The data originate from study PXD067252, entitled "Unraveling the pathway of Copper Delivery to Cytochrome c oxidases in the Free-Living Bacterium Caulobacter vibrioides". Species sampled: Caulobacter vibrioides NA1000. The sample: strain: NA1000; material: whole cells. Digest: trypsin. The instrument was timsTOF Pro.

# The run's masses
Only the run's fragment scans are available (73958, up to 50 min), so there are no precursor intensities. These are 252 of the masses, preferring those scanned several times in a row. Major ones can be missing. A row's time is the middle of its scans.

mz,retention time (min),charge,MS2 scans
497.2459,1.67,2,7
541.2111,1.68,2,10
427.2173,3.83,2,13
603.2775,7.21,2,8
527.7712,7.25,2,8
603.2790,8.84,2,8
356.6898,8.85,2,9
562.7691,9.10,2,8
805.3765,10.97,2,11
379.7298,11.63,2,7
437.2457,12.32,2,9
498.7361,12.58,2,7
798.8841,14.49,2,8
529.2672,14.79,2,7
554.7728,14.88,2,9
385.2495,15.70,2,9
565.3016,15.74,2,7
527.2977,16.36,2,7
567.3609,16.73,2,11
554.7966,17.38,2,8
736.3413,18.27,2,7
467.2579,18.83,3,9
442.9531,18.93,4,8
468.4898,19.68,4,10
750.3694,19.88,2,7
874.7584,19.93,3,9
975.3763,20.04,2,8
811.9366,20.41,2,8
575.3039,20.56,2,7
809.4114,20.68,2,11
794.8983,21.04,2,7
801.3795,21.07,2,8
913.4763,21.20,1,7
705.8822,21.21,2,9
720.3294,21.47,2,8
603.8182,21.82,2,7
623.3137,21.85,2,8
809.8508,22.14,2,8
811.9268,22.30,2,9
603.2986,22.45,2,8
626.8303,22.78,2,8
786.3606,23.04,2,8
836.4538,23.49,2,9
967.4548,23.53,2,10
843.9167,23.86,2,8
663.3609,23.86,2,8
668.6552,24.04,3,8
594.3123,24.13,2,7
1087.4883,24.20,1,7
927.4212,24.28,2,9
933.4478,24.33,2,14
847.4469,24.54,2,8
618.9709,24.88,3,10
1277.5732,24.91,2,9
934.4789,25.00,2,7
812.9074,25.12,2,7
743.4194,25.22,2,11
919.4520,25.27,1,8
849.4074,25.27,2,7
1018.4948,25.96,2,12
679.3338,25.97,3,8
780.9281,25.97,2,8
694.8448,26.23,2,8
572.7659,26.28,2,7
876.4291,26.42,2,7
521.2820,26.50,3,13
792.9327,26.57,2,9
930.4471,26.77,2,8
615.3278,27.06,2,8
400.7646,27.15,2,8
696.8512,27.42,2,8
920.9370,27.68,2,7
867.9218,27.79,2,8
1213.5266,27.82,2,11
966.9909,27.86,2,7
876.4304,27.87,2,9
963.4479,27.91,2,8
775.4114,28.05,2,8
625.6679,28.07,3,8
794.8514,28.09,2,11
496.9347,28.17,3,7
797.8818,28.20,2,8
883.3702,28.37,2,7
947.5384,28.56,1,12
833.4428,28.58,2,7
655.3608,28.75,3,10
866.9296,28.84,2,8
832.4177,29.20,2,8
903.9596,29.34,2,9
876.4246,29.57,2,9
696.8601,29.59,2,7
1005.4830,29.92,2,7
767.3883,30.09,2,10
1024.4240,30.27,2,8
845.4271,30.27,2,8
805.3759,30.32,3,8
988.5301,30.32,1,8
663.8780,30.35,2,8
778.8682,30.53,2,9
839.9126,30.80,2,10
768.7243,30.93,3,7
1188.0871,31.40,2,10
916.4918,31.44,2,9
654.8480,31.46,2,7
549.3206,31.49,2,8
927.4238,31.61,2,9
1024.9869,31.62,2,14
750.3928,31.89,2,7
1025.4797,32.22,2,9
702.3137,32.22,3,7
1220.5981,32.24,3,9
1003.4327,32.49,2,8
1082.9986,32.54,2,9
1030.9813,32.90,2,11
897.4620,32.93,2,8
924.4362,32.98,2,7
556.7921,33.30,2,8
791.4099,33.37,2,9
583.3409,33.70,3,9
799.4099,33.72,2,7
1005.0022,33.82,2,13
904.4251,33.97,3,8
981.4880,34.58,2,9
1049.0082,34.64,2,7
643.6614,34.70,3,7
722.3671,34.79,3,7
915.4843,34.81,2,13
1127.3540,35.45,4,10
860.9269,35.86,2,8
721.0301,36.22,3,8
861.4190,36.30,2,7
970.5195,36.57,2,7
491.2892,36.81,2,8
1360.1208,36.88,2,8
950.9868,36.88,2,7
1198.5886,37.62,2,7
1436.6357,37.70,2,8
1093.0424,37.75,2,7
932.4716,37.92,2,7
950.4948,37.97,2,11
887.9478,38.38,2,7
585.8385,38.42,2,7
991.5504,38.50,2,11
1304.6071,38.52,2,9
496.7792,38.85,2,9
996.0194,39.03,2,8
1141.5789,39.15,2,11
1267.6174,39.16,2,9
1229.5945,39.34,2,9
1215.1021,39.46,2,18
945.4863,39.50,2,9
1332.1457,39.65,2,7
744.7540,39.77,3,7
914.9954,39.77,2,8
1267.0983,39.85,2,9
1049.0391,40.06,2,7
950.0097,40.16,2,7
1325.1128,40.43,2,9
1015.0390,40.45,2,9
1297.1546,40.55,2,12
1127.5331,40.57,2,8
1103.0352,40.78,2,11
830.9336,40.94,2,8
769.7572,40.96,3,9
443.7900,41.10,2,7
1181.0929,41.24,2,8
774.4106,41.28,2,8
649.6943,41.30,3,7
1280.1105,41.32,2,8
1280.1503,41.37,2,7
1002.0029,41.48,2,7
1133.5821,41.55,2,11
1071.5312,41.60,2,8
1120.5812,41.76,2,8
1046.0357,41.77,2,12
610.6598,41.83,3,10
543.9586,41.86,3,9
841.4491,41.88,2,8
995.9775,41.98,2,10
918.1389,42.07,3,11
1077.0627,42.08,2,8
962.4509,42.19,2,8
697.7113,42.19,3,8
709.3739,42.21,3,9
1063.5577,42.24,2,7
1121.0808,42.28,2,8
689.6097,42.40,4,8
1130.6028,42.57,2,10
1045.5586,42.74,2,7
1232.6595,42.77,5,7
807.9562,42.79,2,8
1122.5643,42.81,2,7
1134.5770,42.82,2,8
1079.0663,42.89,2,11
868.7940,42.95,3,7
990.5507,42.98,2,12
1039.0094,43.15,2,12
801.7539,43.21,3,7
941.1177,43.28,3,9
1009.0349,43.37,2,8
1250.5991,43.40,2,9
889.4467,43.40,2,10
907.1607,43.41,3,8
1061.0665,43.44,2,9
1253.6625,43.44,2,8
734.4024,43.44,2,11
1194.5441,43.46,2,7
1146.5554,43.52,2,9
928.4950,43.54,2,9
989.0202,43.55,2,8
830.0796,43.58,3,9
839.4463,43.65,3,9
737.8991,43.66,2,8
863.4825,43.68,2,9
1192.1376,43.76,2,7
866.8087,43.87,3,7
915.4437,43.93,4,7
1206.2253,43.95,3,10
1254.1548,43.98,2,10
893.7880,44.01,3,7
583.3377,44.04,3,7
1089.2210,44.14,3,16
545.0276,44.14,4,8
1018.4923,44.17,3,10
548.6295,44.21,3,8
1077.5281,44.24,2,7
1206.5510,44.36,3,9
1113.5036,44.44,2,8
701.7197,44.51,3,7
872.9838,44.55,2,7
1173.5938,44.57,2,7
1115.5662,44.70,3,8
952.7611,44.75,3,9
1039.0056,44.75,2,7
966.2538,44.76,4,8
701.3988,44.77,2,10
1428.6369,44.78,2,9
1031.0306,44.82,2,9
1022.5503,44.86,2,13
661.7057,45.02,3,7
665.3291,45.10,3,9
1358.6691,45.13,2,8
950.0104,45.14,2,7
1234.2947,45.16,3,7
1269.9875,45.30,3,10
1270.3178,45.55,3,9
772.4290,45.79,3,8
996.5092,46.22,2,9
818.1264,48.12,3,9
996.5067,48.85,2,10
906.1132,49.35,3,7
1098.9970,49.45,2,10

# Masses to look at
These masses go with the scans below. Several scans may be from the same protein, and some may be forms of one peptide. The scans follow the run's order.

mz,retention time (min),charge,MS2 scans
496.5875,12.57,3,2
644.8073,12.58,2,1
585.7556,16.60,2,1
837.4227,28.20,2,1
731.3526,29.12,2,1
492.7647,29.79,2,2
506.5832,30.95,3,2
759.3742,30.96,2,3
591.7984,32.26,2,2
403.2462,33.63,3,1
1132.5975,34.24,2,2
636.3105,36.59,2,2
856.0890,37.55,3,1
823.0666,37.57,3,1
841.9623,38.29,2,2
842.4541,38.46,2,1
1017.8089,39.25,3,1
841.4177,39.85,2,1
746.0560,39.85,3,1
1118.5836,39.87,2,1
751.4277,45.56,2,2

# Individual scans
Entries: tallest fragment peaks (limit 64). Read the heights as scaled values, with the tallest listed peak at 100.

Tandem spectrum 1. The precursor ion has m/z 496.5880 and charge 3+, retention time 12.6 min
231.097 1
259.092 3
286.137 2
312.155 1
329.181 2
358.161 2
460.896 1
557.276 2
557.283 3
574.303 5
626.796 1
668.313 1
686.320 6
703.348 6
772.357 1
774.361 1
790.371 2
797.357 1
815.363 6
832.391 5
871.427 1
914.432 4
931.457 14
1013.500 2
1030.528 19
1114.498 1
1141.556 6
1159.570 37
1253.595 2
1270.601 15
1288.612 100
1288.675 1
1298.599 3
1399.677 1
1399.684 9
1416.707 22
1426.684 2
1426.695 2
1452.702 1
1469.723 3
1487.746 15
Top hit: AKEEVVEENRER (0.99)
Peaks accounted for:
231.097 1 internal EE-CO
259.092 3 internal EE
286.137 2 unassigned
312.155 1 b3-NH3
329.181 2 b3
358.161 2 internal EEV
460.896 1 unassigned
557.276 2 y4-NH3
557.283 3 unassigned
574.303 5 y4
626.796 1 unassigned
668.313 1 unassigned
686.320 6 y5-NH3
703.348 6 y5
772.357 1 unassigned
774.361 1 unassigned
790.371 2 unassigned
797.357 1 unassigned
815.363 6 y6-NH3
832.391 5 y6
871.427 1 unassigned
914.432 4 unassigned
931.457 14 y7
1013.500 2 y8-NH3
1030.528 19 y8
1114.498 1 unassigned
1141.556 6 y9-H2O
1159.570 37 y9
1253.595 2 unassigned
1270.601 15 y10-H2O
1288.612 100 y10
1288.675 1 unassigned
1298.599 3 unassigned
1399.677 1 unassigned
1399.684 9 y11-NH3
1416.707 22 y11
1426.684 2 unassigned
1426.695 2 unassigned
1452.702 1 unassigned
1469.723 3 unassigned
1487.746 15 precursor

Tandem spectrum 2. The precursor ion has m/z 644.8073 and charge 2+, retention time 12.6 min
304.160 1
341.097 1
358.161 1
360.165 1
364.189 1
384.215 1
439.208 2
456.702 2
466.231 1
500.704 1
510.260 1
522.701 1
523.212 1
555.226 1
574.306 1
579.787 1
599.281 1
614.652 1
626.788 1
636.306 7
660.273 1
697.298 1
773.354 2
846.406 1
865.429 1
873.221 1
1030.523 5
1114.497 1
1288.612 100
Top hit: EEVVEENRER (0.90)
Peaks accounted for:
304.160 1 y2
341.097 1 unassigned
358.161 1 b3
360.165 1 unassigned
364.189 1 unassigned
384.215 1 unassigned
439.208 2 unassigned
456.702 2 unassigned
466.231 1 y7 2+
500.704 1 unassigned
510.260 1 unassigned
522.701 1 unassigned
523.212 1 unassigned
555.226 1 unassigned
574.306 1 y4
579.787 1 unassigned
599.281 1 unassigned
614.652 1 unassigned
626.788 1 unassigned
636.306 7 unassigned
660.273 1 unassigned
697.298 1 b6-H2O
773.354 2 unassigned
846.406 1 unassigned
865.429 1 unassigned
873.221 1 unassigned
1030.523 5 y8
1114.497 1 b9
1288.612 100 precursor

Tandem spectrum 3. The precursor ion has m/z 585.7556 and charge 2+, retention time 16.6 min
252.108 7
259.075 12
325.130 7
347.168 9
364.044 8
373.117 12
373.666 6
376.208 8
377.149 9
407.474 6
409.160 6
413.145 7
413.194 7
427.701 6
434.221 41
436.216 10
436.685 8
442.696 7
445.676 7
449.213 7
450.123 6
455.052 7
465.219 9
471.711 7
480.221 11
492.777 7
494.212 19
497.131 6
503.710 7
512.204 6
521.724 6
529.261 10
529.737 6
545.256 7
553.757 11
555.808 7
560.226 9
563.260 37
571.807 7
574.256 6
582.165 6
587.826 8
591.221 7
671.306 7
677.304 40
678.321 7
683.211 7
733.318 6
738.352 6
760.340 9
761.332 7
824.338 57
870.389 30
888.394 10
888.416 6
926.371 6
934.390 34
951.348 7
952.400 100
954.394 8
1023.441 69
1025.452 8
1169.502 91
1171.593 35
Top hit: FAQM[Oxidation]NEC[Carbamidomethyl]VR (0.99)
Peaks accounted for:
252.108 7 unassigned
259.075 12 unassigned
325.130 7 unassigned
347.168 9 b3
364.044 8 unassigned
373.117 12 unassigned
373.666 6 unassigned
376.208 8 unassigned
377.149 9 unassigned
407.474 6 unassigned
409.160 6 unassigned
413.145 7 unassigned
413.194 7 unassigned
427.701 6 unassigned
434.221 41 y3
436.216 10 unassigned
436.685 8 unassigned
442.696 7 unassigned
445.676 7 unassigned
449.213 7 unassigned
450.123 6 unassigned
455.052 7 unassigned
465.219 9 unassigned
471.711 7 unassigned
480.221 11 unassigned
492.777 7 unassigned
494.212 19 b4
497.131 6 unassigned
503.710 7 y8-NH3 2+
512.204 6 unassigned
521.724 6 unassigned
529.261 10 unassigned
529.737 6 unassigned
545.256 7 y4-H2O
553.757 11 precursor-CH4SO 2+
555.808 7 unassigned
560.226 9 unassigned
563.260 37 y4
571.807 7 unassigned
574.256 6 unassigned
582.165 6 unassigned
587.826 8 unassigned
591.221 7 b5-NH3
671.306 7 unassigned
677.304 40 y5
678.321 7 unassigned
683.211 7 unassigned
733.318 6 unassigned
738.352 6 unassigned
760.340 9 y6-CH4SO
761.332 7 unassigned
824.338 57 y6
870.389 30 unassigned
888.394 10 unassigned
888.416 6 unassigned
926.371 6 unassigned
934.390 34 y7-H2O
951.348 7 unassigned
952.400 100 y7
954.394 8 unassigned
1023.441 69 y8
1025.452 8 unassigned
1169.502 91 unassigned
1171.593 35 unassigned

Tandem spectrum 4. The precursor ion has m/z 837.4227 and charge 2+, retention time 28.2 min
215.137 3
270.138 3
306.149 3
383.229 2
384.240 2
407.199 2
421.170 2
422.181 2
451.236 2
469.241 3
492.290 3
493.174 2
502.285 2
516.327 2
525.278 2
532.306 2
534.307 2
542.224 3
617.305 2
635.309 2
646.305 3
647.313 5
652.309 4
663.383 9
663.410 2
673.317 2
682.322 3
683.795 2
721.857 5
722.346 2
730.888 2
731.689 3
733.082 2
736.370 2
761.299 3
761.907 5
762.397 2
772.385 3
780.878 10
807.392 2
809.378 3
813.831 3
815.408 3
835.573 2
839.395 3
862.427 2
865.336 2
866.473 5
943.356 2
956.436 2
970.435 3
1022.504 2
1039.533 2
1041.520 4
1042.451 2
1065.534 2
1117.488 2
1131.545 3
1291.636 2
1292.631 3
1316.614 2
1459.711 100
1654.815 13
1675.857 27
Top hit: ITPAHDFNDFGVGKR (0.90)
Peaks accounted for:
215.137 3 b2
270.138 3 unassigned
306.149 3 unassigned
383.229 2 b4
384.240 2 unassigned
407.199 2 internal TPAH
421.170 2 unassigned
422.181 2 unassigned
451.236 2 unassigned
469.241 3 unassigned
492.290 3 unassigned
493.174 2 unassigned
502.285 2 b5-H2O
516.327 2 y5
525.278 2 unassigned
532.306 2 unassigned
534.307 2 unassigned
542.224 3 unassigned
617.305 2 b6-H2O
635.309 2 b6
646.305 3 y11 2+
647.313 5 unassigned
652.309 4 unassigned
663.383 9 y6
663.410 2 unassigned
673.317 2 y12-NH3 2+
682.322 3 unassigned
683.795 2 unassigned
721.857 5 y13-NH3 2+
722.346 2 unassigned
730.888 2 unassigned
731.689 3 unassigned
733.082 2 unassigned
736.370 2 unassigned
761.299 3 unassigned
761.907 5 unassigned
762.397 2 unassigned
772.385 3 unassigned
780.878 10 y14 2+
807.392 2 unassigned
809.378 3 unassigned
813.831 3 unassigned
815.408 3 unassigned
835.573 2 unassigned
839.395 3 unassigned
862.427 2 unassigned
865.336 2 unassigned
866.473 5 unassigned
943.356 2 unassigned
956.436 2 unassigned
970.435 3 unassigned
1022.504 2 y9-NH3
1039.533 2 y9
1041.520 4 unassigned
1042.451 2 unassigned
1065.534 2 unassigned
1117.488 2 unassigned
1131.545 3 unassigned
1291.636 2 y11
1292.631 3 y11 13C
1316.614 2 unassigned
1459.711 100 y13
1654.815 13 unassigned
1675.857 27 unassigned

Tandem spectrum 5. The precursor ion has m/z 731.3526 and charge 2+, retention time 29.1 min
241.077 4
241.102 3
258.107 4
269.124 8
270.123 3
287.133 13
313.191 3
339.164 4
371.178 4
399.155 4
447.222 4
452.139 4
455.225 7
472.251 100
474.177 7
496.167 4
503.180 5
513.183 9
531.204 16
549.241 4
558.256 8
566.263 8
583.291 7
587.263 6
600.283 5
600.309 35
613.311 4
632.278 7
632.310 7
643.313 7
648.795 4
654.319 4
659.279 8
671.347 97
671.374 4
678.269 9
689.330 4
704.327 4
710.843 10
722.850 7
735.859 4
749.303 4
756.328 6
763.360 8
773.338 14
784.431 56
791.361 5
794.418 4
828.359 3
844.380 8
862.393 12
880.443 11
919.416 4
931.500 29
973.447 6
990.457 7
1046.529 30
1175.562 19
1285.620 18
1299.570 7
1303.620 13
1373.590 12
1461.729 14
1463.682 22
Top hit: GTQEDFLAQPAER (0.99)
Peaks accounted for:
241.077 4 unassigned
241.102 3 unassigned
258.107 4 internal QE
269.124 8 b3-H2O
270.123 3 unassigned
287.133 13 b3
313.191 3 unassigned
339.164 4 unassigned
371.178 4 unassigned
399.155 4 b4-NH3
447.222 4 internal DFLA
452.139 4 unassigned
455.225 7 y4-NH3
472.251 100 y4
474.177 7 unassigned
496.167 4 unassigned
503.180 5 unassigned
513.183 9 unassigned
531.204 16 b5
549.241 4 unassigned
558.256 8 unassigned
566.263 8 unassigned
583.291 7 y5-NH3
587.263 6 unassigned
600.283 5 unassigned
600.309 35 y5
613.311 4 unassigned
632.278 7 unassigned
632.310 7 unassigned
643.313 7 y11-H2O 2+
648.795 4 unassigned
654.319 4 y6-NH3
659.279 8 unassigned
671.347 97 y6
671.374 4 unassigned
678.269 9 b6
689.330 4 unassigned
704.327 4 unassigned
710.843 10 unassigned
722.850 7 unassigned
735.859 4 unassigned
749.303 4 unassigned
756.328 6 unassigned
763.360 8 a7
773.338 14 b7-H2O
784.431 56 y7
791.361 5 b7
794.418 4 unassigned
828.359 3 unassigned
844.380 8 b8-H2O
862.393 12 b8
880.443 11 unassigned
919.416 4 unassigned
931.500 29 y8
973.447 6 unassigned
990.457 7 b9
1046.529 30 y9
1175.562 19 y10
1285.620 18 y11-H2O
1299.570 7 unassigned
1303.620 13 y11
1373.590 12 unassigned
1461.729 14 unassigned
1463.682 22 unassigned

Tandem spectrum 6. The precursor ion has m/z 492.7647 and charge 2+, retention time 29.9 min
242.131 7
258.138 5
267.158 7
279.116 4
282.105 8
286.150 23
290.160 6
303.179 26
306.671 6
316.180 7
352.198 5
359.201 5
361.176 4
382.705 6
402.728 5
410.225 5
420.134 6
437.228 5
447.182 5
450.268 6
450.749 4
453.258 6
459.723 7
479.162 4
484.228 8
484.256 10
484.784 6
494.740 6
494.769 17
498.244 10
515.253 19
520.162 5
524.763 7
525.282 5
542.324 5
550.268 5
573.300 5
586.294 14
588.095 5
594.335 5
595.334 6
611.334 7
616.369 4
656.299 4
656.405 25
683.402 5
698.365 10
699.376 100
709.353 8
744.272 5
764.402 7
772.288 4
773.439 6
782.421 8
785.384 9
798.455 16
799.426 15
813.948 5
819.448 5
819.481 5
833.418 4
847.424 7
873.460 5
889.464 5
Top hit: WVIAPDQR (0.99)
Peaks accounted for:
242.131 7 unassigned
258.138 5 unassigned
267.158 7 unassigned
279.116 4 unassigned
282.105 8 unassigned
286.150 23 b2
290.160 6 unassigned
303.179 26 y2
306.671 6 unassigned
316.180 7 unassigned
352.198 5 unassigned
359.201 5 unassigned
361.176 4 unassigned
382.705 6 unassigned
402.728 5 unassigned
410.225 5 unassigned
420.134 6 unassigned
437.228 5 unassigned
447.182 5 unassigned
450.268 6 unassigned
450.749 4 unassigned
453.258 6 unassigned
459.723 7 unassigned
479.162 4 unassigned
484.228 8 unassigned
484.256 10 precursor-NH3 2+
484.784 6 unassigned
494.740 6 unassigned
494.769 17 unassigned
498.244 10 unassigned
515.253 19 y4
520.162 5 unassigned
524.763 7 unassigned
525.282 5 unassigned
542.324 5 unassigned
550.268 5 unassigned
573.300 5 unassigned
586.294 14 y5
588.095 5 unassigned
594.335 5 unassigned
595.334 6 unassigned
611.334 7 unassigned
616.369 4 unassigned
656.299 4 unassigned
656.405 25 unassigned
683.402 5 unassigned
698.365 10 unassigned
699.376 100 y6
709.353 8 unassigned
744.272 5 unassigned
764.402 7 unassigned
772.288 4 unassigned
773.439 6 unassigned
782.421 8 unassigned
785.384 9 unassigned
798.455 16 y7
799.426 15 unassigned
813.948 5 unassigned
819.448 5 unassigned
819.481 5 unassigned
833.418 4 unassigned
847.424 7 unassigned
873.460 5 unassigned
889.464 5 unassigned

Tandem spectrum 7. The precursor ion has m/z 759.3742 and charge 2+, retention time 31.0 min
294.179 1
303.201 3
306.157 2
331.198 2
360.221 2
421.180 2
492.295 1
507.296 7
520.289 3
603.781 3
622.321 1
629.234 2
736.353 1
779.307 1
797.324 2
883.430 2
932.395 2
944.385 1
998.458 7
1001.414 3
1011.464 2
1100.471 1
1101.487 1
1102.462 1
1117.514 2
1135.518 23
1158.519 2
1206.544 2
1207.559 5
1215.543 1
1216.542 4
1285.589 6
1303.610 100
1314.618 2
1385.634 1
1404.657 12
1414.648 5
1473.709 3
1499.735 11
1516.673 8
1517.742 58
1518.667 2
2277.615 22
Relative to scan 4, this peptide measures about 156.10 Da lighter. Shifted by that mass: that scan's y5 to 360.221 (y4 here), y6 to 507.296 (y5 here), y9 to 883.430 (y8 here), y11 to 1135.518 (y10 here), y13 to 1303.610 (y12 here).
Top hit: ITPAHDFNDFGVGK (0.99)
Peaks accounted for:
294.179 1 b3-H2O
303.201 3 y3
306.157 2 internal PAH
331.198 2 unassigned
360.221 2 y4
421.180 2 internal PAHD
492.295 1 a5
507.296 7 y5
520.289 3 b5
603.781 3 y11 2+
622.321 1 y6
629.234 2 unassigned
736.353 1 unassigned
779.307 1 unassigned
797.324 2 unassigned
883.430 2 y8
932.395 2 unassigned
944.385 1 unassigned
998.458 7 y9
1001.414 3 unassigned
1011.464 2 b9
1100.471 1 unassigned
1101.487 1 unassigned
1102.462 1 unassigned
1117.514 2 y10-H2O
1135.518 23 y10
1158.519 2 b10
1206.544 2 y11
1207.559 5 unassigned
1215.543 1 b11
1216.542 4 unassigned
1285.589 6 y12-H2O
1303.610 100 y12
1314.618 2 b12
1385.634 1 unassigned
1404.657 12 y13
1414.648 5 unassigned
1473.709 3 unassigned
1499.735 11 unassigned
1516.673 8 unassigned
1517.742 58 precursor
1518.667 2 unassigned
2277.615 22 unassigned

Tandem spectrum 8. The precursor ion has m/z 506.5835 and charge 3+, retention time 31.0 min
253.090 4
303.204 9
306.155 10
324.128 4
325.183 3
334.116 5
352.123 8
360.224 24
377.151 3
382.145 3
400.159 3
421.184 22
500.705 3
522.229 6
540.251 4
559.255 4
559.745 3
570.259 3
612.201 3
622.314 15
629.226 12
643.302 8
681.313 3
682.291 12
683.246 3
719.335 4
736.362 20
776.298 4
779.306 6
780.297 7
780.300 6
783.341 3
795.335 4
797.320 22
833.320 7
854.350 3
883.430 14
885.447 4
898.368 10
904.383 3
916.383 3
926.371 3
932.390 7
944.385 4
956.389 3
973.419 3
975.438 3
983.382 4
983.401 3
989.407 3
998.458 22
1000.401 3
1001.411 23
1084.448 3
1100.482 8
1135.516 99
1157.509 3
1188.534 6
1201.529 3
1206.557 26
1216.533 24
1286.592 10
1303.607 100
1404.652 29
Same neutral mass as scan 7, at another charge and at about the same time. The peaks in common include scan 7's y4, y6, y8, y9, y10, y11, y12 and y13.
Top hit: ITPAHDFNDFGVGK (0.99)
Peaks accounted for:
253.090 4 unassigned
303.204 9 y3
306.155 10 internal PAH
324.128 4 internal AHD
325.183 3 unassigned
334.116 5 unassigned
352.123 8 unassigned
360.224 24 y4
377.151 3 unassigned
382.145 3 unassigned
400.159 3 internal HDF
421.184 22 internal PAHD
500.705 3 unassigned
522.229 6 unassigned
540.251 4 unassigned
559.255 4 y10-H2O 2+
559.745 3 y10-NH3 2+
570.259 3 unassigned
612.201 3 unassigned
622.314 15 y6
629.226 12 unassigned
643.302 8 y12-H2O 2+
681.313 3 unassigned
682.291 12 internal PAHDFN
683.246 3 unassigned
719.335 4 y7-NH3
736.362 20 y7
776.298 4 unassigned
779.306 6 unassigned
780.297 7 unassigned
780.300 6 unassigned
783.341 3 unassigned
795.335 4 unassigned
797.320 22 unassigned
833.320 7 unassigned
854.350 3 unassigned
883.430 14 y8
885.447 4 unassigned
898.368 10 unassigned
904.383 3 unassigned
916.383 3 unassigned
926.371 3 unassigned
932.390 7 unassigned
944.385 4 unassigned
956.389 3 unassigned
973.419 3 unassigned
975.438 3 unassigned
983.382 4 unassigned
983.401 3 unassigned
989.407 3 unassigned
998.458 22 y9
1000.401 3 unassigned
1001.411 23 unassigned
1084.448 3 unassigned
1100.482 8 unassigned
1135.516 99 y10
1157.509 3 unassigned
1188.534 6 y11-H2O
1201.529 3 unassigned
1206.557 26 y11
1216.533 24 unassigned
1286.592 10 unassigned
1303.607 100 y12
1404.652 29 y13

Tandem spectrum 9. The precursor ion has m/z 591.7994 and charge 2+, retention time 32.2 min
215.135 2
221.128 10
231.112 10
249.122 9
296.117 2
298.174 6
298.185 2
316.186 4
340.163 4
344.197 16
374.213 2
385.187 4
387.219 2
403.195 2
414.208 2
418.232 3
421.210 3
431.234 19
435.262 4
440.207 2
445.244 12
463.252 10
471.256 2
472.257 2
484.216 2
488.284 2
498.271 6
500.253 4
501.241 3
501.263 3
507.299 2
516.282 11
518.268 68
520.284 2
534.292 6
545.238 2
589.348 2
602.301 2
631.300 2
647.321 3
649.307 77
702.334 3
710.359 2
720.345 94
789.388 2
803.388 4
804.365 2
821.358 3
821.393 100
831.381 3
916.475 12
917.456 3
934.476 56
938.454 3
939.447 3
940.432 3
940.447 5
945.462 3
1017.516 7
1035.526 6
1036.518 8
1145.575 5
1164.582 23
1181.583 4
Top hit: FTLTAMSGQAR (0.99)
Peaks accounted for:
215.135 2 unassigned
221.128 10 a2
231.112 10 b2-H2O
249.122 9 b2
296.117 2 unassigned
298.174 6 internal TLT-H2O
298.185 2 unassigned
316.186 4 internal TLT
340.163 4 unassigned
344.197 16 b3-H2O
374.213 2 y3
385.187 4 unassigned
387.219 2 unassigned
403.195 2 unassigned
414.208 2 y4-NH3
418.232 3 unassigned
421.210 3 unassigned
431.234 19 y4
435.262 4 a4
440.207 2 unassigned
445.244 12 b4-H2O
463.252 10 b4
471.256 2 unassigned
472.257 2 unassigned
484.216 2 unassigned
488.284 2 unassigned
498.271 6 unassigned
500.253 4 y5-H2O
501.241 3 y5-NH3
501.263 3 unassigned
507.299 2 unassigned
516.282 11 b5-H2O
518.268 68 y5
520.284 2 unassigned
534.292 6 b5
545.238 2 unassigned
589.348 2 unassigned
602.301 2 unassigned
631.300 2 y6-H2O
647.321 3 b6-H2O
649.307 77 y6
702.334 3 y7-H2O
710.359 2 unassigned
720.345 94 y7
789.388 2 unassigned
803.388 4 y8-H2O
804.365 2 y8-NH3
821.358 3 unassigned
821.393 100 y8
831.381 3 unassigned
916.475 12 y9-H2O
917.456 3 y9-NH3
934.476 56 y9
938.454 3 unassigned
939.447 3 unassigned
940.432 3 unassigned
940.447 5 unassigned
945.462 3 unassigned
1017.516 7 y10-H2O
1035.526 6 y10
1036.518 8 unassigned
1145.575 5 unassigned
1164.582 23 unassigned
1181.583 4 unassigned

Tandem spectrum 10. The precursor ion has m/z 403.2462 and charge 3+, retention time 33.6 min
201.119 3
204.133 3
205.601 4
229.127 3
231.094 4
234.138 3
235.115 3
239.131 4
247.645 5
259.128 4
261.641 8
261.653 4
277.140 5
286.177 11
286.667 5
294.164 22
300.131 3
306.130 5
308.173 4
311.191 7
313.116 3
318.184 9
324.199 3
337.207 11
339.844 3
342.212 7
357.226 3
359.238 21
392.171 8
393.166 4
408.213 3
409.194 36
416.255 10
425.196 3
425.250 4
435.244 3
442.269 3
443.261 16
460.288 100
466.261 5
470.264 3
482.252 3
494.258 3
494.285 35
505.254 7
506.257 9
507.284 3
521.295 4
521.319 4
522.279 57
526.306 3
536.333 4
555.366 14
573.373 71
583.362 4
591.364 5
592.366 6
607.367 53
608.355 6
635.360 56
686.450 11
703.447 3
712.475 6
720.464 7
Top hit: HRDLLLTLAR (0.99)
Peaks accounted for:
201.119 3 unassigned
204.133 3 unassigned
205.601 4 unassigned
229.127 3 y2-NH3
231.094 4 unassigned
234.138 3 unassigned
235.115 3 unassigned
239.131 4 unassigned
247.645 5 unassigned
259.128 4 unassigned
261.641 8 b4 2+
261.653 4 unassigned
277.140 5 b2-NH3
286.177 11 internal TLA
286.667 5 unassigned
294.164 22 b2
300.131 3 unassigned
306.130 5 unassigned
308.173 4 unassigned
311.191 7 unassigned
313.116 3 unassigned
318.184 9 b5 2+
324.199 3 unassigned
337.207 11 unassigned
339.844 3 unassigned
342.212 7 y3-NH3
357.226 3 unassigned
359.238 21 y3
392.171 8 b3-NH3
393.166 4 unassigned
408.213 3 unassigned
409.194 36 b3
416.255 10 unassigned
425.196 3 unassigned
425.250 4 b7 2+
435.244 3 unassigned
442.269 3 y4-H2O
443.261 16 y4-NH3
460.288 100 y4
466.261 5 unassigned
470.264 3 unassigned
482.252 3 unassigned
494.258 3 unassigned
494.285 35 a4
505.254 7 b4-NH3
506.257 9 unassigned
507.284 3 unassigned
521.295 4 unassigned
521.319 4 unassigned
522.279 57 b4
526.306 3 unassigned
536.333 4 unassigned
555.366 14 y5-H2O
573.373 71 y5
583.362 4 unassigned
591.364 5 unassigned
592.366 6 unassigned
607.367 53 a5
608.355 6 unassigned
635.360 56 b5
686.450 11 y6
703.447 3 unassigned
712.475 6 unassigned
720.464 7 unassigned

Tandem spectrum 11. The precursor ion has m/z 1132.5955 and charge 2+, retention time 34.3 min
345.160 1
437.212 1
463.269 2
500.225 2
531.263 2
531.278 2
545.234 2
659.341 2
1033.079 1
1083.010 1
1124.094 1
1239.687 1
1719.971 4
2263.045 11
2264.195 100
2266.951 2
Top hit: AEMNVPPSAKPGLTIVGAGPETK (0.60)
Peaks accounted for:
345.160 1 unassigned
437.212 1 unassigned
463.269 2 unassigned
500.225 2 unassigned
531.263 2 unassigned
531.278 2 y5
545.234 2 b5
659.341 2 y7
1033.079 1 unassigned
1083.010 1 unassigned
1124.094 1 precursor-NH3 2+
1239.687 1 y13
1719.971 4 y18
2263.045 11 unassigned
2264.195 100 precursor
2266.951 2 unassigned

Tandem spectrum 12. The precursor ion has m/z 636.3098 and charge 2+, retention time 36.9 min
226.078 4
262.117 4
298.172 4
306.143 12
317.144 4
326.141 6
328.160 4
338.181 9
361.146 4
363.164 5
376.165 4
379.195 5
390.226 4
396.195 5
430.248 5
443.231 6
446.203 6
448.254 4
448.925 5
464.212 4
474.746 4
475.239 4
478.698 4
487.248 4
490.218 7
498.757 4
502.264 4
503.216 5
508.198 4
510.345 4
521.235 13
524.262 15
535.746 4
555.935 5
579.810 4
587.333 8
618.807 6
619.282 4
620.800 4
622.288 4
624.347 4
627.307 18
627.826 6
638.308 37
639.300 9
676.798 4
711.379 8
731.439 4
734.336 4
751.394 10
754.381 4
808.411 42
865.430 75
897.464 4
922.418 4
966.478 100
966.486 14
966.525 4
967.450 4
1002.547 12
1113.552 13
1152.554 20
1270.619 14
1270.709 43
Top hit: TGFTGGINWYR (0.99)
Peaks accounted for:
226.078 4 unassigned
262.117 4 unassigned
298.172 4 unassigned
306.143 12 b3
317.144 4 unassigned
326.141 6 unassigned
328.160 4 unassigned
338.181 9 y2
361.146 4 unassigned
363.164 5 internal GFTG
376.165 4 unassigned
379.195 5 unassigned
390.226 4 unassigned
396.195 5 y6-NH3 2+
430.248 5 unassigned
443.231 6 unassigned
446.203 6 b5-H2O
448.254 4 unassigned
448.925 5 unassigned
464.212 4 b5
474.746 4 y8-H2O 2+
475.239 4 y8-NH3 2+
478.698 4 unassigned
487.248 4 unassigned
490.218 7 unassigned
498.757 4 unassigned
502.264 4 unassigned
503.216 5 b6-H2O
508.198 4 unassigned
510.345 4 unassigned
521.235 13 b6
524.262 15 y3
535.746 4 unassigned
555.935 5 unassigned
579.810 4 unassigned
587.333 8 unassigned
618.807 6 unassigned
619.282 4 unassigned
620.800 4 unassigned
622.288 4 unassigned
624.347 4 unassigned
627.307 18 precursor-H2O 2+
627.826 6 unassigned
638.308 37 y4
639.300 9 unassigned
676.798 4 unassigned
711.379 8 unassigned
731.439 4 unassigned
734.336 4 unassigned
751.394 10 y5
754.381 4 unassigned
808.411 42 y6
865.430 75 y7
897.464 4 unassigned
922.418 4 unassigned
966.478 100 y8
966.486 14 unassigned
966.525 4 unassigned
967.450 4 unassigned
1002.547 12 unassigned
1113.552 13 y9
1152.554 20 y10-H2O
1270.619 14 unassigned
1270.709 43 unassigned

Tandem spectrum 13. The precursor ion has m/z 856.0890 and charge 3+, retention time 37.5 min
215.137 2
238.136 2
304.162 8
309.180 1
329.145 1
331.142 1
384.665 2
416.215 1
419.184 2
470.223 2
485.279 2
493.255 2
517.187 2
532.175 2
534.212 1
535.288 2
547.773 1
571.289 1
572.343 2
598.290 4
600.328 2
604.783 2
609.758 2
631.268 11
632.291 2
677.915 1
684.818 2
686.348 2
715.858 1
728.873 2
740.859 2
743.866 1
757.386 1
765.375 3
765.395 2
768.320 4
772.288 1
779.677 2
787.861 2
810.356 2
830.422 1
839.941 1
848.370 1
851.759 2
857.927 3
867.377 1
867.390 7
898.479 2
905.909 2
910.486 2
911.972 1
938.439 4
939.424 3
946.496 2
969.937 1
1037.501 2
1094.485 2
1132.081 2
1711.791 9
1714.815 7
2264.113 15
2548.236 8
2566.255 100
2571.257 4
Top hit: VVATTRPETMLGDTGVAVHPDDER (0.99)
Peaks accounted for:
215.137 2 unassigned
238.136 2 unassigned
304.162 8 y2
309.180 1 unassigned
329.145 1 unassigned
331.142 1 unassigned
384.665 2 y6 2+
416.215 1 unassigned
419.184 2 y3
470.223 2 unassigned
485.279 2 unassigned
493.255 2 unassigned
517.187 2 y4-NH3
532.175 2 unassigned
534.212 1 y4
535.288 2 unassigned
547.773 1 y10 2+
571.289 1 unassigned
572.343 2 unassigned
598.290 4 y11 2+
600.328 2 b11 2+
604.783 2 unassigned
609.758 2 unassigned
631.268 11 y5
632.291 2 unassigned
677.915 1 unassigned
684.818 2 unassigned
686.348 2 b13 2+
715.858 1 unassigned
728.873 2 unassigned
740.859 2 y14 2+
743.866 1 unassigned
757.386 1 unassigned
765.375 3 unassigned
765.395 2 b15 2+
768.320 4 y6
772.288 1 unassigned
779.677 2 unassigned
787.861 2 unassigned
810.356 2 unassigned
830.422 1 unassigned
839.941 1 unassigned
848.370 1 y16-NH3 2+
851.759 2 unassigned
857.927 3 unassigned
867.377 1 unassigned
867.390 7 y7
898.479 2 unassigned
905.909 2 unassigned
910.486 2 unassigned
911.972 1 unassigned
938.439 4 y8
939.424 3 unassigned
946.496 2 unassigned
969.937 1 y18 2+
1037.501 2 y9
1094.485 2 unassigned
1132.081 2 unassigned
1711.791 9 unassigned
1714.815 7 unassigned
2264.113 15 unassigned
2548.236 8 unassigned
2566.255 100 precursor
2571.257 4 unassigned

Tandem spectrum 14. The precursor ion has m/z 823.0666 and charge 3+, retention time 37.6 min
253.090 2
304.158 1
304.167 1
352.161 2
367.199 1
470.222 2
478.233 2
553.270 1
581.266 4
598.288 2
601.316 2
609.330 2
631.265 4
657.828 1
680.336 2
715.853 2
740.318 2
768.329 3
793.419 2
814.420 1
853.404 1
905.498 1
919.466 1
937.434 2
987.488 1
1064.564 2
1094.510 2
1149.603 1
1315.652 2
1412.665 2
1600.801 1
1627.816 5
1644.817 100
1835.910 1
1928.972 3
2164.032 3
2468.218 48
Relative to scan 13, the neutral mass is about 99.07 Da lighter. The peaks in common include scan 13's y2, y5, y6 and y11 2+. Moved by the same mass, divided by the ion's charge: that scan's b15 2+ to 715.853 (b14 2+ here).
Top hit: VATTRPETMLGDTGVAVHPDDER (0.90)
Peaks accounted for:
253.090 2 unassigned
304.158 1 y2
304.167 1 unassigned
352.161 2 unassigned
367.199 1 unassigned
470.222 2 unassigned
478.233 2 unassigned
553.270 1 unassigned
581.266 4 unassigned
598.288 2 y11 2+
601.316 2 unassigned
609.330 2 b6-NH3
631.265 4 y5
657.828 1 unassigned
680.336 2 unassigned
715.853 2 b14 2+
740.318 2 unassigned
768.329 3 y6
793.419 2 unassigned
814.420 1 unassigned
853.404 1 unassigned
905.498 1 unassigned
919.466 1 unassigned
937.434 2 unassigned
987.488 1 b9
1064.564 2 unassigned
1094.510 2 y10
1149.603 1 unassigned
1315.652 2 unassigned
1412.665 2 b14-H2O
1600.801 1 b16
1627.816 5 unassigned
1644.817 100 unassigned
1835.910 1 unassigned
1928.972 3 unassigned
2164.032 3 b21
2468.218 48 unassigned

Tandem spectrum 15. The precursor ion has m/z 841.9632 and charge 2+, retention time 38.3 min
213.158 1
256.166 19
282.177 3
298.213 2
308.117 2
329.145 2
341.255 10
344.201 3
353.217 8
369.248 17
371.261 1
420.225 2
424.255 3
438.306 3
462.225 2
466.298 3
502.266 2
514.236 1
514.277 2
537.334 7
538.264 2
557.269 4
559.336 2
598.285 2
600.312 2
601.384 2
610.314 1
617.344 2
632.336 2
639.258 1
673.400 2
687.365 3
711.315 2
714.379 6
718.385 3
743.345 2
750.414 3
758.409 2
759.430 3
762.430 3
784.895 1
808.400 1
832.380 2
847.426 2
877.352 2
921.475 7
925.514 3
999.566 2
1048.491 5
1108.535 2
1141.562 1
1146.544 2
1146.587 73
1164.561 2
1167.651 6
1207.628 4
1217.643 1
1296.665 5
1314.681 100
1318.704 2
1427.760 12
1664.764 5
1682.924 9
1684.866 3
Top hit: ALALPAPQYAEVNGIR (0.90)
Peaks accounted for:
213.158 1 unassigned
256.166 19 b3
282.177 3 unassigned
298.213 2 internal LAL
308.117 2 unassigned
329.145 2 unassigned
341.255 10 a4
344.201 3 unassigned
353.217 8 internal ALPA
369.248 17 b4
371.261 1 unassigned
420.225 2 unassigned
424.255 3 unassigned
438.306 3 a5
462.225 2 unassigned
466.298 3 b5
502.266 2 unassigned
514.236 1 unassigned
514.277 2 unassigned
537.334 7 b6
538.264 2 unassigned
557.269 4 internal PAPQY
559.336 2 unassigned
598.285 2 unassigned
600.312 2 y11-H2O 2+
601.384 2 unassigned
610.314 1 unassigned
617.344 2 unassigned
632.336 2 unassigned
639.258 1 unassigned
673.400 2 unassigned
687.365 3 y6
711.315 2 unassigned
714.379 6 y13 2+
718.385 3 unassigned
743.345 2 unassigned
750.414 3 unassigned
758.409 2 y7
759.430 3 unassigned
762.430 3 unassigned
784.895 1 unassigned
808.400 1 unassigned
832.380 2 unassigned
847.426 2 unassigned
877.352 2 unassigned
921.475 7 y8
925.514 3 b9
999.566 2 unassigned
1048.491 5 unassigned
1108.535 2 unassigned
1141.562 1 unassigned
1146.544 2 unassigned
1146.587 73 y10
1164.561 2 unassigned
1167.651 6 unassigned
1207.628 4 b12-NH3
1217.643 1 y11
1296.665 5 y12-H2O
1314.681 100 y12
1318.704 2 unassigned
1427.760 12 y13
1664.764 5 unassigned
1682.924 9 precursor
1684.866 3 unassigned

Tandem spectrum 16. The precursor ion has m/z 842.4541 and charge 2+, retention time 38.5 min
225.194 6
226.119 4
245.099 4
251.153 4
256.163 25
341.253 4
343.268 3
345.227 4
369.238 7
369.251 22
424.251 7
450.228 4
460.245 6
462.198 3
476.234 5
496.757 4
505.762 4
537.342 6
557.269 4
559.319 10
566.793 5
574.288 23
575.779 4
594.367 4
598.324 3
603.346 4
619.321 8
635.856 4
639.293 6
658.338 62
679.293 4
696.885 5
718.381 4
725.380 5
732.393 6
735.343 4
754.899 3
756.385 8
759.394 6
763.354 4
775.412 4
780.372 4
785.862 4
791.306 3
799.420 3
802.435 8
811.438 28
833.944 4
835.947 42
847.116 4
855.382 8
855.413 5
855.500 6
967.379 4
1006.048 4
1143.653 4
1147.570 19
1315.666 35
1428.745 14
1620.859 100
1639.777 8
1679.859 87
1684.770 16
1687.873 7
Against scan 15, the neutral mass is about 0.98 Da heavier. Recurring here: that scan's b3, b4 and b6. Shifted by that mass: scan 15's y7 to 759.394, y10 to 1147.570, y12 to 1315.666, y13 to 1428.745.
Top hit: ALALPAPQYAEVN[Deamidated]GIR (0.85)
Peaks accounted for:
225.194 6 unassigned
226.119 4 unassigned
245.099 4 unassigned
251.153 4 unassigned
256.163 25 b3
341.253 4 a4
343.268 3 unassigned
345.227 4 y3
369.238 7 unassigned
369.251 22 b4
424.251 7 unassigned
450.228 4 unassigned
460.245 6 y4
462.198 3 unassigned
476.234 5 unassigned
496.757 4 unassigned
505.762 4 unassigned
537.342 6 b6
557.269 4 internal PAPQY
559.319 10 y5
566.793 5 unassigned
574.288 23 y10 2+
575.779 4 unassigned
594.367 4 unassigned
598.324 3 unassigned
603.346 4 unassigned
619.321 8 unassigned
635.856 4 unassigned
639.293 6 unassigned
658.338 62 y12 2+
679.293 4 unassigned
696.885 5 unassigned
718.381 4 unassigned
725.380 5 unassigned
732.393 6 unassigned
735.343 4 unassigned
754.899 3 unassigned
756.385 8 unassigned
759.394 6 y7
763.354 4 unassigned
775.412 4 unassigned
780.372 4 unassigned
785.862 4 unassigned
791.306 3 unassigned
799.420 3 unassigned
802.435 8 unassigned
811.438 28 unassigned
833.944 4 precursor-NH3 2+
835.947 42 unassigned
847.116 4 unassigned
855.382 8 unassigned
855.413 5 unassigned
855.500 6 unassigned
967.379 4 unassigned
1006.048 4 unassigned
1143.653 4 unassigned
1147.570 19 y10
1315.666 35 y12
1428.745 14 y13
1620.859 100 unassigned
1639.777 8 unassigned
1679.859 87 unassigned
1684.770 16 unassigned
1687.873 7 unassigned

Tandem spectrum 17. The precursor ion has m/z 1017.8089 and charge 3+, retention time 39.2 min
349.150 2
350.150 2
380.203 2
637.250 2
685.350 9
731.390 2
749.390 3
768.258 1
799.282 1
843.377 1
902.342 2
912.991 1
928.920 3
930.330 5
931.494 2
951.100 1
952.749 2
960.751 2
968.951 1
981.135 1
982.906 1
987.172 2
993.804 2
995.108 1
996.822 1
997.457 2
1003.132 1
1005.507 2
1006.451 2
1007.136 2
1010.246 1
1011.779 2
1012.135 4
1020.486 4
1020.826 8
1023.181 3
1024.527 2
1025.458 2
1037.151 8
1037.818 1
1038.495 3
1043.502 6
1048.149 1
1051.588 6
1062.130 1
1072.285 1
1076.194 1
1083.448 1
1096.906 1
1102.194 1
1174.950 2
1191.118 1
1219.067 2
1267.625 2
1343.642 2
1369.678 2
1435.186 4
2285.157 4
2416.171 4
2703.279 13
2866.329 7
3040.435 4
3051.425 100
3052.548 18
Top hit: NAYGDDMYIVHFQQPGVADAQLGADVEK (0.90)
Peaks accounted for:
349.150 2 b3
350.150 2 unassigned
380.203 2 unassigned
637.250 2 unassigned
685.350 9 y14 2+
731.390 2 y7
749.390 3 y15 2+
768.258 1 unassigned
799.282 1 unassigned
843.377 1 unassigned
902.342 2 unassigned
912.991 1 unassigned
928.920 3 unassigned
930.330 5 b8
931.494 2 unassigned
951.100 1 unassigned
952.749 2 unassigned
960.751 2 unassigned
968.951 1 unassigned
981.135 1 unassigned
982.906 1 unassigned
987.172 2 unassigned
993.804 2 unassigned
995.108 1 unassigned
996.822 1 unassigned
997.457 2 unassigned
1003.132 1 unassigned
1005.507 2 unassigned
1006.451 2 unassigned
1007.136 2 unassigned
1010.246 1 unassigned
1011.779 2 unassigned
1012.135 4 precursor-NH3 3+
1020.486 4 unassigned
1020.826 8 unassigned
1023.181 3 unassigned
1024.527 2 unassigned
1025.458 2 unassigned
1037.151 8 unassigned
1037.818 1 unassigned
1038.495 3 unassigned
1043.502 6 unassigned
1048.149 1 unassigned
1051.588 6 unassigned
1062.130 1 unassigned
1072.285 1 unassigned
1076.194 1 unassigned
1083.448 1 unassigned
1096.906 1 unassigned
1102.194 1 unassigned
1174.950 2 unassigned
1191.118 1 unassigned
1219.067 2 unassigned
1267.625 2 unassigned
1343.642 2 y25-NH3 2+
1369.678 2 y14
1435.186 4 unassigned
2285.157 4 y21
2416.171 4 y22
2703.279 13 y25
2866.329 7 y26
3040.435 4 unassigned
3051.425 100 precursor
3052.548 18 unassigned

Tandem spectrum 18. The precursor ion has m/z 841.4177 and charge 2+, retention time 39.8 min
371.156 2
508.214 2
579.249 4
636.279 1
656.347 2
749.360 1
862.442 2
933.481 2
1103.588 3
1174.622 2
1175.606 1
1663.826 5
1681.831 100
Top hit: PGTDHAGIATQMVVER (0.90)
Peaks accounted for:
371.156 2 b4
508.214 2 b5
579.249 4 b6
636.279 1 b7
656.347 2 y12 2+
749.360 1 b8
862.442 2 y7
933.481 2 y8
1103.588 3 y10
1174.622 2 y11
1175.606 1 unassigned
1663.826 5 unassigned
1681.831 100 precursor

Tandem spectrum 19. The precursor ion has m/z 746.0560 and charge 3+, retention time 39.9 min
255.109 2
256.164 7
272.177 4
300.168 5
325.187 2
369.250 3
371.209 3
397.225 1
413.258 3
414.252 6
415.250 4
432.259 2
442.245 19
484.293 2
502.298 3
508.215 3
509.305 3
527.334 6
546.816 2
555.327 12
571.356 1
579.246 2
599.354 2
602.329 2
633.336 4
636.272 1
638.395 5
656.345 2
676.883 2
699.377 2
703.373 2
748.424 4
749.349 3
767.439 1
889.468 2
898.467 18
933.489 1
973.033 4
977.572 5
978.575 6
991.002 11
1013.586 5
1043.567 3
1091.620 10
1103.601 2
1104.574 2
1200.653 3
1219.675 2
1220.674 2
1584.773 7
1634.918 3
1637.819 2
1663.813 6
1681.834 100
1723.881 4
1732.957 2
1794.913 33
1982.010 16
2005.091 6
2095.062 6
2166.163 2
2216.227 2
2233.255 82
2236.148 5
Against scan 18, the neutral mass is about 554.33 Da heavier. The peaks in common include that scan's y8, y10 and y12 2+.
Top hit: AALWLPGTDHAGIATQMVVER (0.90)
Peaks accounted for:
255.109 2 unassigned
256.164 7 b3
272.177 4 internal LW-CO
300.168 5 internal LW
325.187 2 unassigned
369.250 3 unassigned
371.209 3 internal ALW
397.225 1 internal WLP
413.258 3 unassigned
414.252 6 a4
415.250 4 unassigned
432.259 2 unassigned
442.245 19 b4
484.293 2 y4-H2O
502.298 3 y4
508.215 3 internal PGTDH
509.305 3 unassigned
527.334 6 a5
546.816 2 unassigned
555.327 12 b5
571.356 1 unassigned
579.246 2 unassigned
599.354 2 unassigned
602.329 2 unassigned
633.336 4 y5
636.272 1 unassigned
638.395 5 unassigned
656.345 2 y12 2+
676.883 2 unassigned
699.377 2 unassigned
703.373 2 unassigned
748.424 4 unassigned
749.349 3 unassigned
767.439 1 unassigned
889.468 2 unassigned
898.467 18 unassigned
933.489 1 y8
973.033 4 unassigned
977.572 5 unassigned
978.575 6 unassigned
991.002 11 y18 2+
1013.586 5 unassigned
1043.567 3 unassigned
1091.620 10 unassigned
1103.601 2 y10
1104.574 2 unassigned
1200.653 3 unassigned
1219.675 2 unassigned
1220.674 2 unassigned
1584.773 7 y15
1634.918 3 unassigned
1637.819 2 unassigned
1663.813 6 y16-H2O
1681.834 100 y16
1723.881 4 unassigned
1732.957 2 unassigned
1794.913 33 y17
1982.010 16 unassigned
2005.091 6 unassigned
2095.062 6 unassigned
2166.163 2 unassigned
2216.227 2 unassigned
2233.255 82 unassigned
2236.148 5 precursor
Probably mixed in: KVNSAVFPGLQGGPLEHVIAAK (3+), giving 599.354: b6 | 638.395: y6 | 767.439: y7 | 977.572: y9 | 1091.620: y11 | 1219.675: y12 | 2005.091: y20

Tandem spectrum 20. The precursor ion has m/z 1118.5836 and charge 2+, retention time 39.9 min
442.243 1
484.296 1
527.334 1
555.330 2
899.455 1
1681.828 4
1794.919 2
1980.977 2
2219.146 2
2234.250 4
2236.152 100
Same neutral mass as scan 19, at another charge and at about the same time. Shared peaks include that scan's b4, b5, y16 and y17.
Top hit: AALWLPGTDHAGIATQMVVER (0.60)
Peaks accounted for:
442.243 1 b4
484.296 1 y4-H2O
527.334 1 a5
555.330 2 b5
899.455 1 unassigned
1681.828 4 y16
1794.919 2 y17
1980.977 2 y18
2219.146 2 unassigned
2234.250 4 unassigned
2236.152 100 precursor

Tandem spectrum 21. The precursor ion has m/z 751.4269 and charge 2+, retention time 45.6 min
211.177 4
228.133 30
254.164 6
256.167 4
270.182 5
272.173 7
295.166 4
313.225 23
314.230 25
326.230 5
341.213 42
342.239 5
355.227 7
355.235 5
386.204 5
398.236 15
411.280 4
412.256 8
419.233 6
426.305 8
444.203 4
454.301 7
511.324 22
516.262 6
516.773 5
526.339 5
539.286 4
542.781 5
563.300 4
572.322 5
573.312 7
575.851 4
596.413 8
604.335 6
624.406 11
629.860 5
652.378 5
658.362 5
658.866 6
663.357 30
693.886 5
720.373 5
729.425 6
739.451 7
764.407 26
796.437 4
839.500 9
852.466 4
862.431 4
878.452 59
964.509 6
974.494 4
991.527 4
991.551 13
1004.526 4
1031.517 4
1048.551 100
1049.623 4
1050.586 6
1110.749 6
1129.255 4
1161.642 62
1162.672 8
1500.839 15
Top hit: VAGIIGLNTPFFPR (0.99)
Peaks accounted for:
211.177 4 unassigned
228.133 30 b3
254.164 6 unassigned
256.167 4 unassigned
270.182 5 unassigned
272.173 7 y2
295.166 4 unassigned
313.225 23 a4
314.230 25 unassigned
326.230 5 unassigned
341.213 42 b4
342.239 5 unassigned
355.227 7 unassigned
355.235 5 internal AGII
386.204 5 internal GLNT
398.236 15 internal IGLN
411.280 4 unassigned
412.256 8 unassigned
419.233 6 y3
426.305 8 a5
444.203 4 unassigned
454.301 7 b5
511.324 22 b6
516.262 6 y9-NH3 2+
516.773 5 unassigned
526.339 5 unassigned
539.286 4 unassigned
542.781 5 unassigned
563.300 4 unassigned
572.322 5 y10-H2O 2+
573.312 7 unassigned
575.851 4 unassigned
596.413 8 a7
604.335 6 unassigned
624.406 11 b7
629.860 5 unassigned
652.378 5 unassigned
658.362 5 unassigned
658.866 6 unassigned
663.357 30 y5
693.886 5 unassigned
720.373 5 unassigned
729.425 6 unassigned
739.451 7 unassigned
764.407 26 y6
796.437 4 unassigned
839.500 9 b9
852.466 4 unassigned
862.431 4 unassigned
878.452 59 y7
964.509 6 unassigned
974.494 4 y8-NH3
991.527 4 y8
991.551 13 unassigned
1004.526 4 unassigned
1031.517 4 y9-NH3
1048.551 100 y9
1049.623 4 unassigned
1050.586 6 unassigned
1110.749 6 unassigned
1129.255 4 unassigned
1161.642 62 y10
1162.672 8 unassigned
1500.839 15 unassigned

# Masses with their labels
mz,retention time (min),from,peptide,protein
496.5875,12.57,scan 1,AKEEVVEENRER,valS
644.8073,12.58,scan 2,EEVVEENRER,valS
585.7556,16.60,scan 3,FAQM[Oxidation]NEC[Carbamidomethyl]VR,valS
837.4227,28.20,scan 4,ITPAHDFNDFGVGKR,valS
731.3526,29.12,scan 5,GTQEDFLAQPAER,Epoxide hydrolase (A0A0H3C661)
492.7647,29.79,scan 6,WVIAPDQR,Epoxide hydrolase (A0A0H3C661)
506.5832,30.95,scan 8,ITPAHDFNDFGVGK,valS
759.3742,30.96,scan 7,ITPAHDFNDFGVGK,valS
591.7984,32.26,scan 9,FTLTAMSGQAR,valS
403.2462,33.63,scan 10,HRDLLLTLAR,valS
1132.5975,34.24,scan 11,AEMNVPPSAKPGLTIVGAGPETK (uncertain),"valS, if the peptide is right"
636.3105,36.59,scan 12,TGFTGGINWYR,Epoxide hydrolase (A0A0H3C661)
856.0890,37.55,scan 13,VVATTRPETMLGDTGVAVHPDDER,valS
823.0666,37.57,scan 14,VATTRPETMLGDTGVAVHPDDER,valS
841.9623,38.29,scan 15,ALALPAPQYAEVNGIR,Epoxide hydrolase (A0A0H3C661)
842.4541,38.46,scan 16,ALALPAPQYAEVN[Deamidated]GIR,Epoxide hydrolase (A0A0H3C661)
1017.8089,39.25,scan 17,NAYGDDMYIVHFQQPGVADAQLGADVEK,Epoxide hydrolase (A0A0H3C661)
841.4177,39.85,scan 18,PGTDHAGIATQMVVER,valS
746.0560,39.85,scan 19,AALWLPGTDHAGIATQMVVER,valS
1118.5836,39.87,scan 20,AALWLPGTDHAGIATQMVVER (uncertain),"valS, if the peptide is right"
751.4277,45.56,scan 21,VAGIIGLNTPFFPR,Epoxide hydrolase (A0A0H3C661)

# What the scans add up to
- Scans 1, 2, 3, 4, 7, 8, 9, 10, 13, 14, 18 and 19: 11 peptides of Valine--tRNA ligase (valS, Q9A8N3). These scans cover residues 73-93, 233-256, 293-307, 573-583, 608-616, 796-805 and 873-884 of its 906 residues. Scans 11 and 20 may belong here too.
- Scans 5, 6, 12, 15, 16, 17 and 21: 6 peptides of Epoxide hydrolase (CCNA_01287, A0A0H3C661). These scans cover residues 8-23, 63-70, 128-141, 152-179, 190-202 and 239-249 of its 330 residues.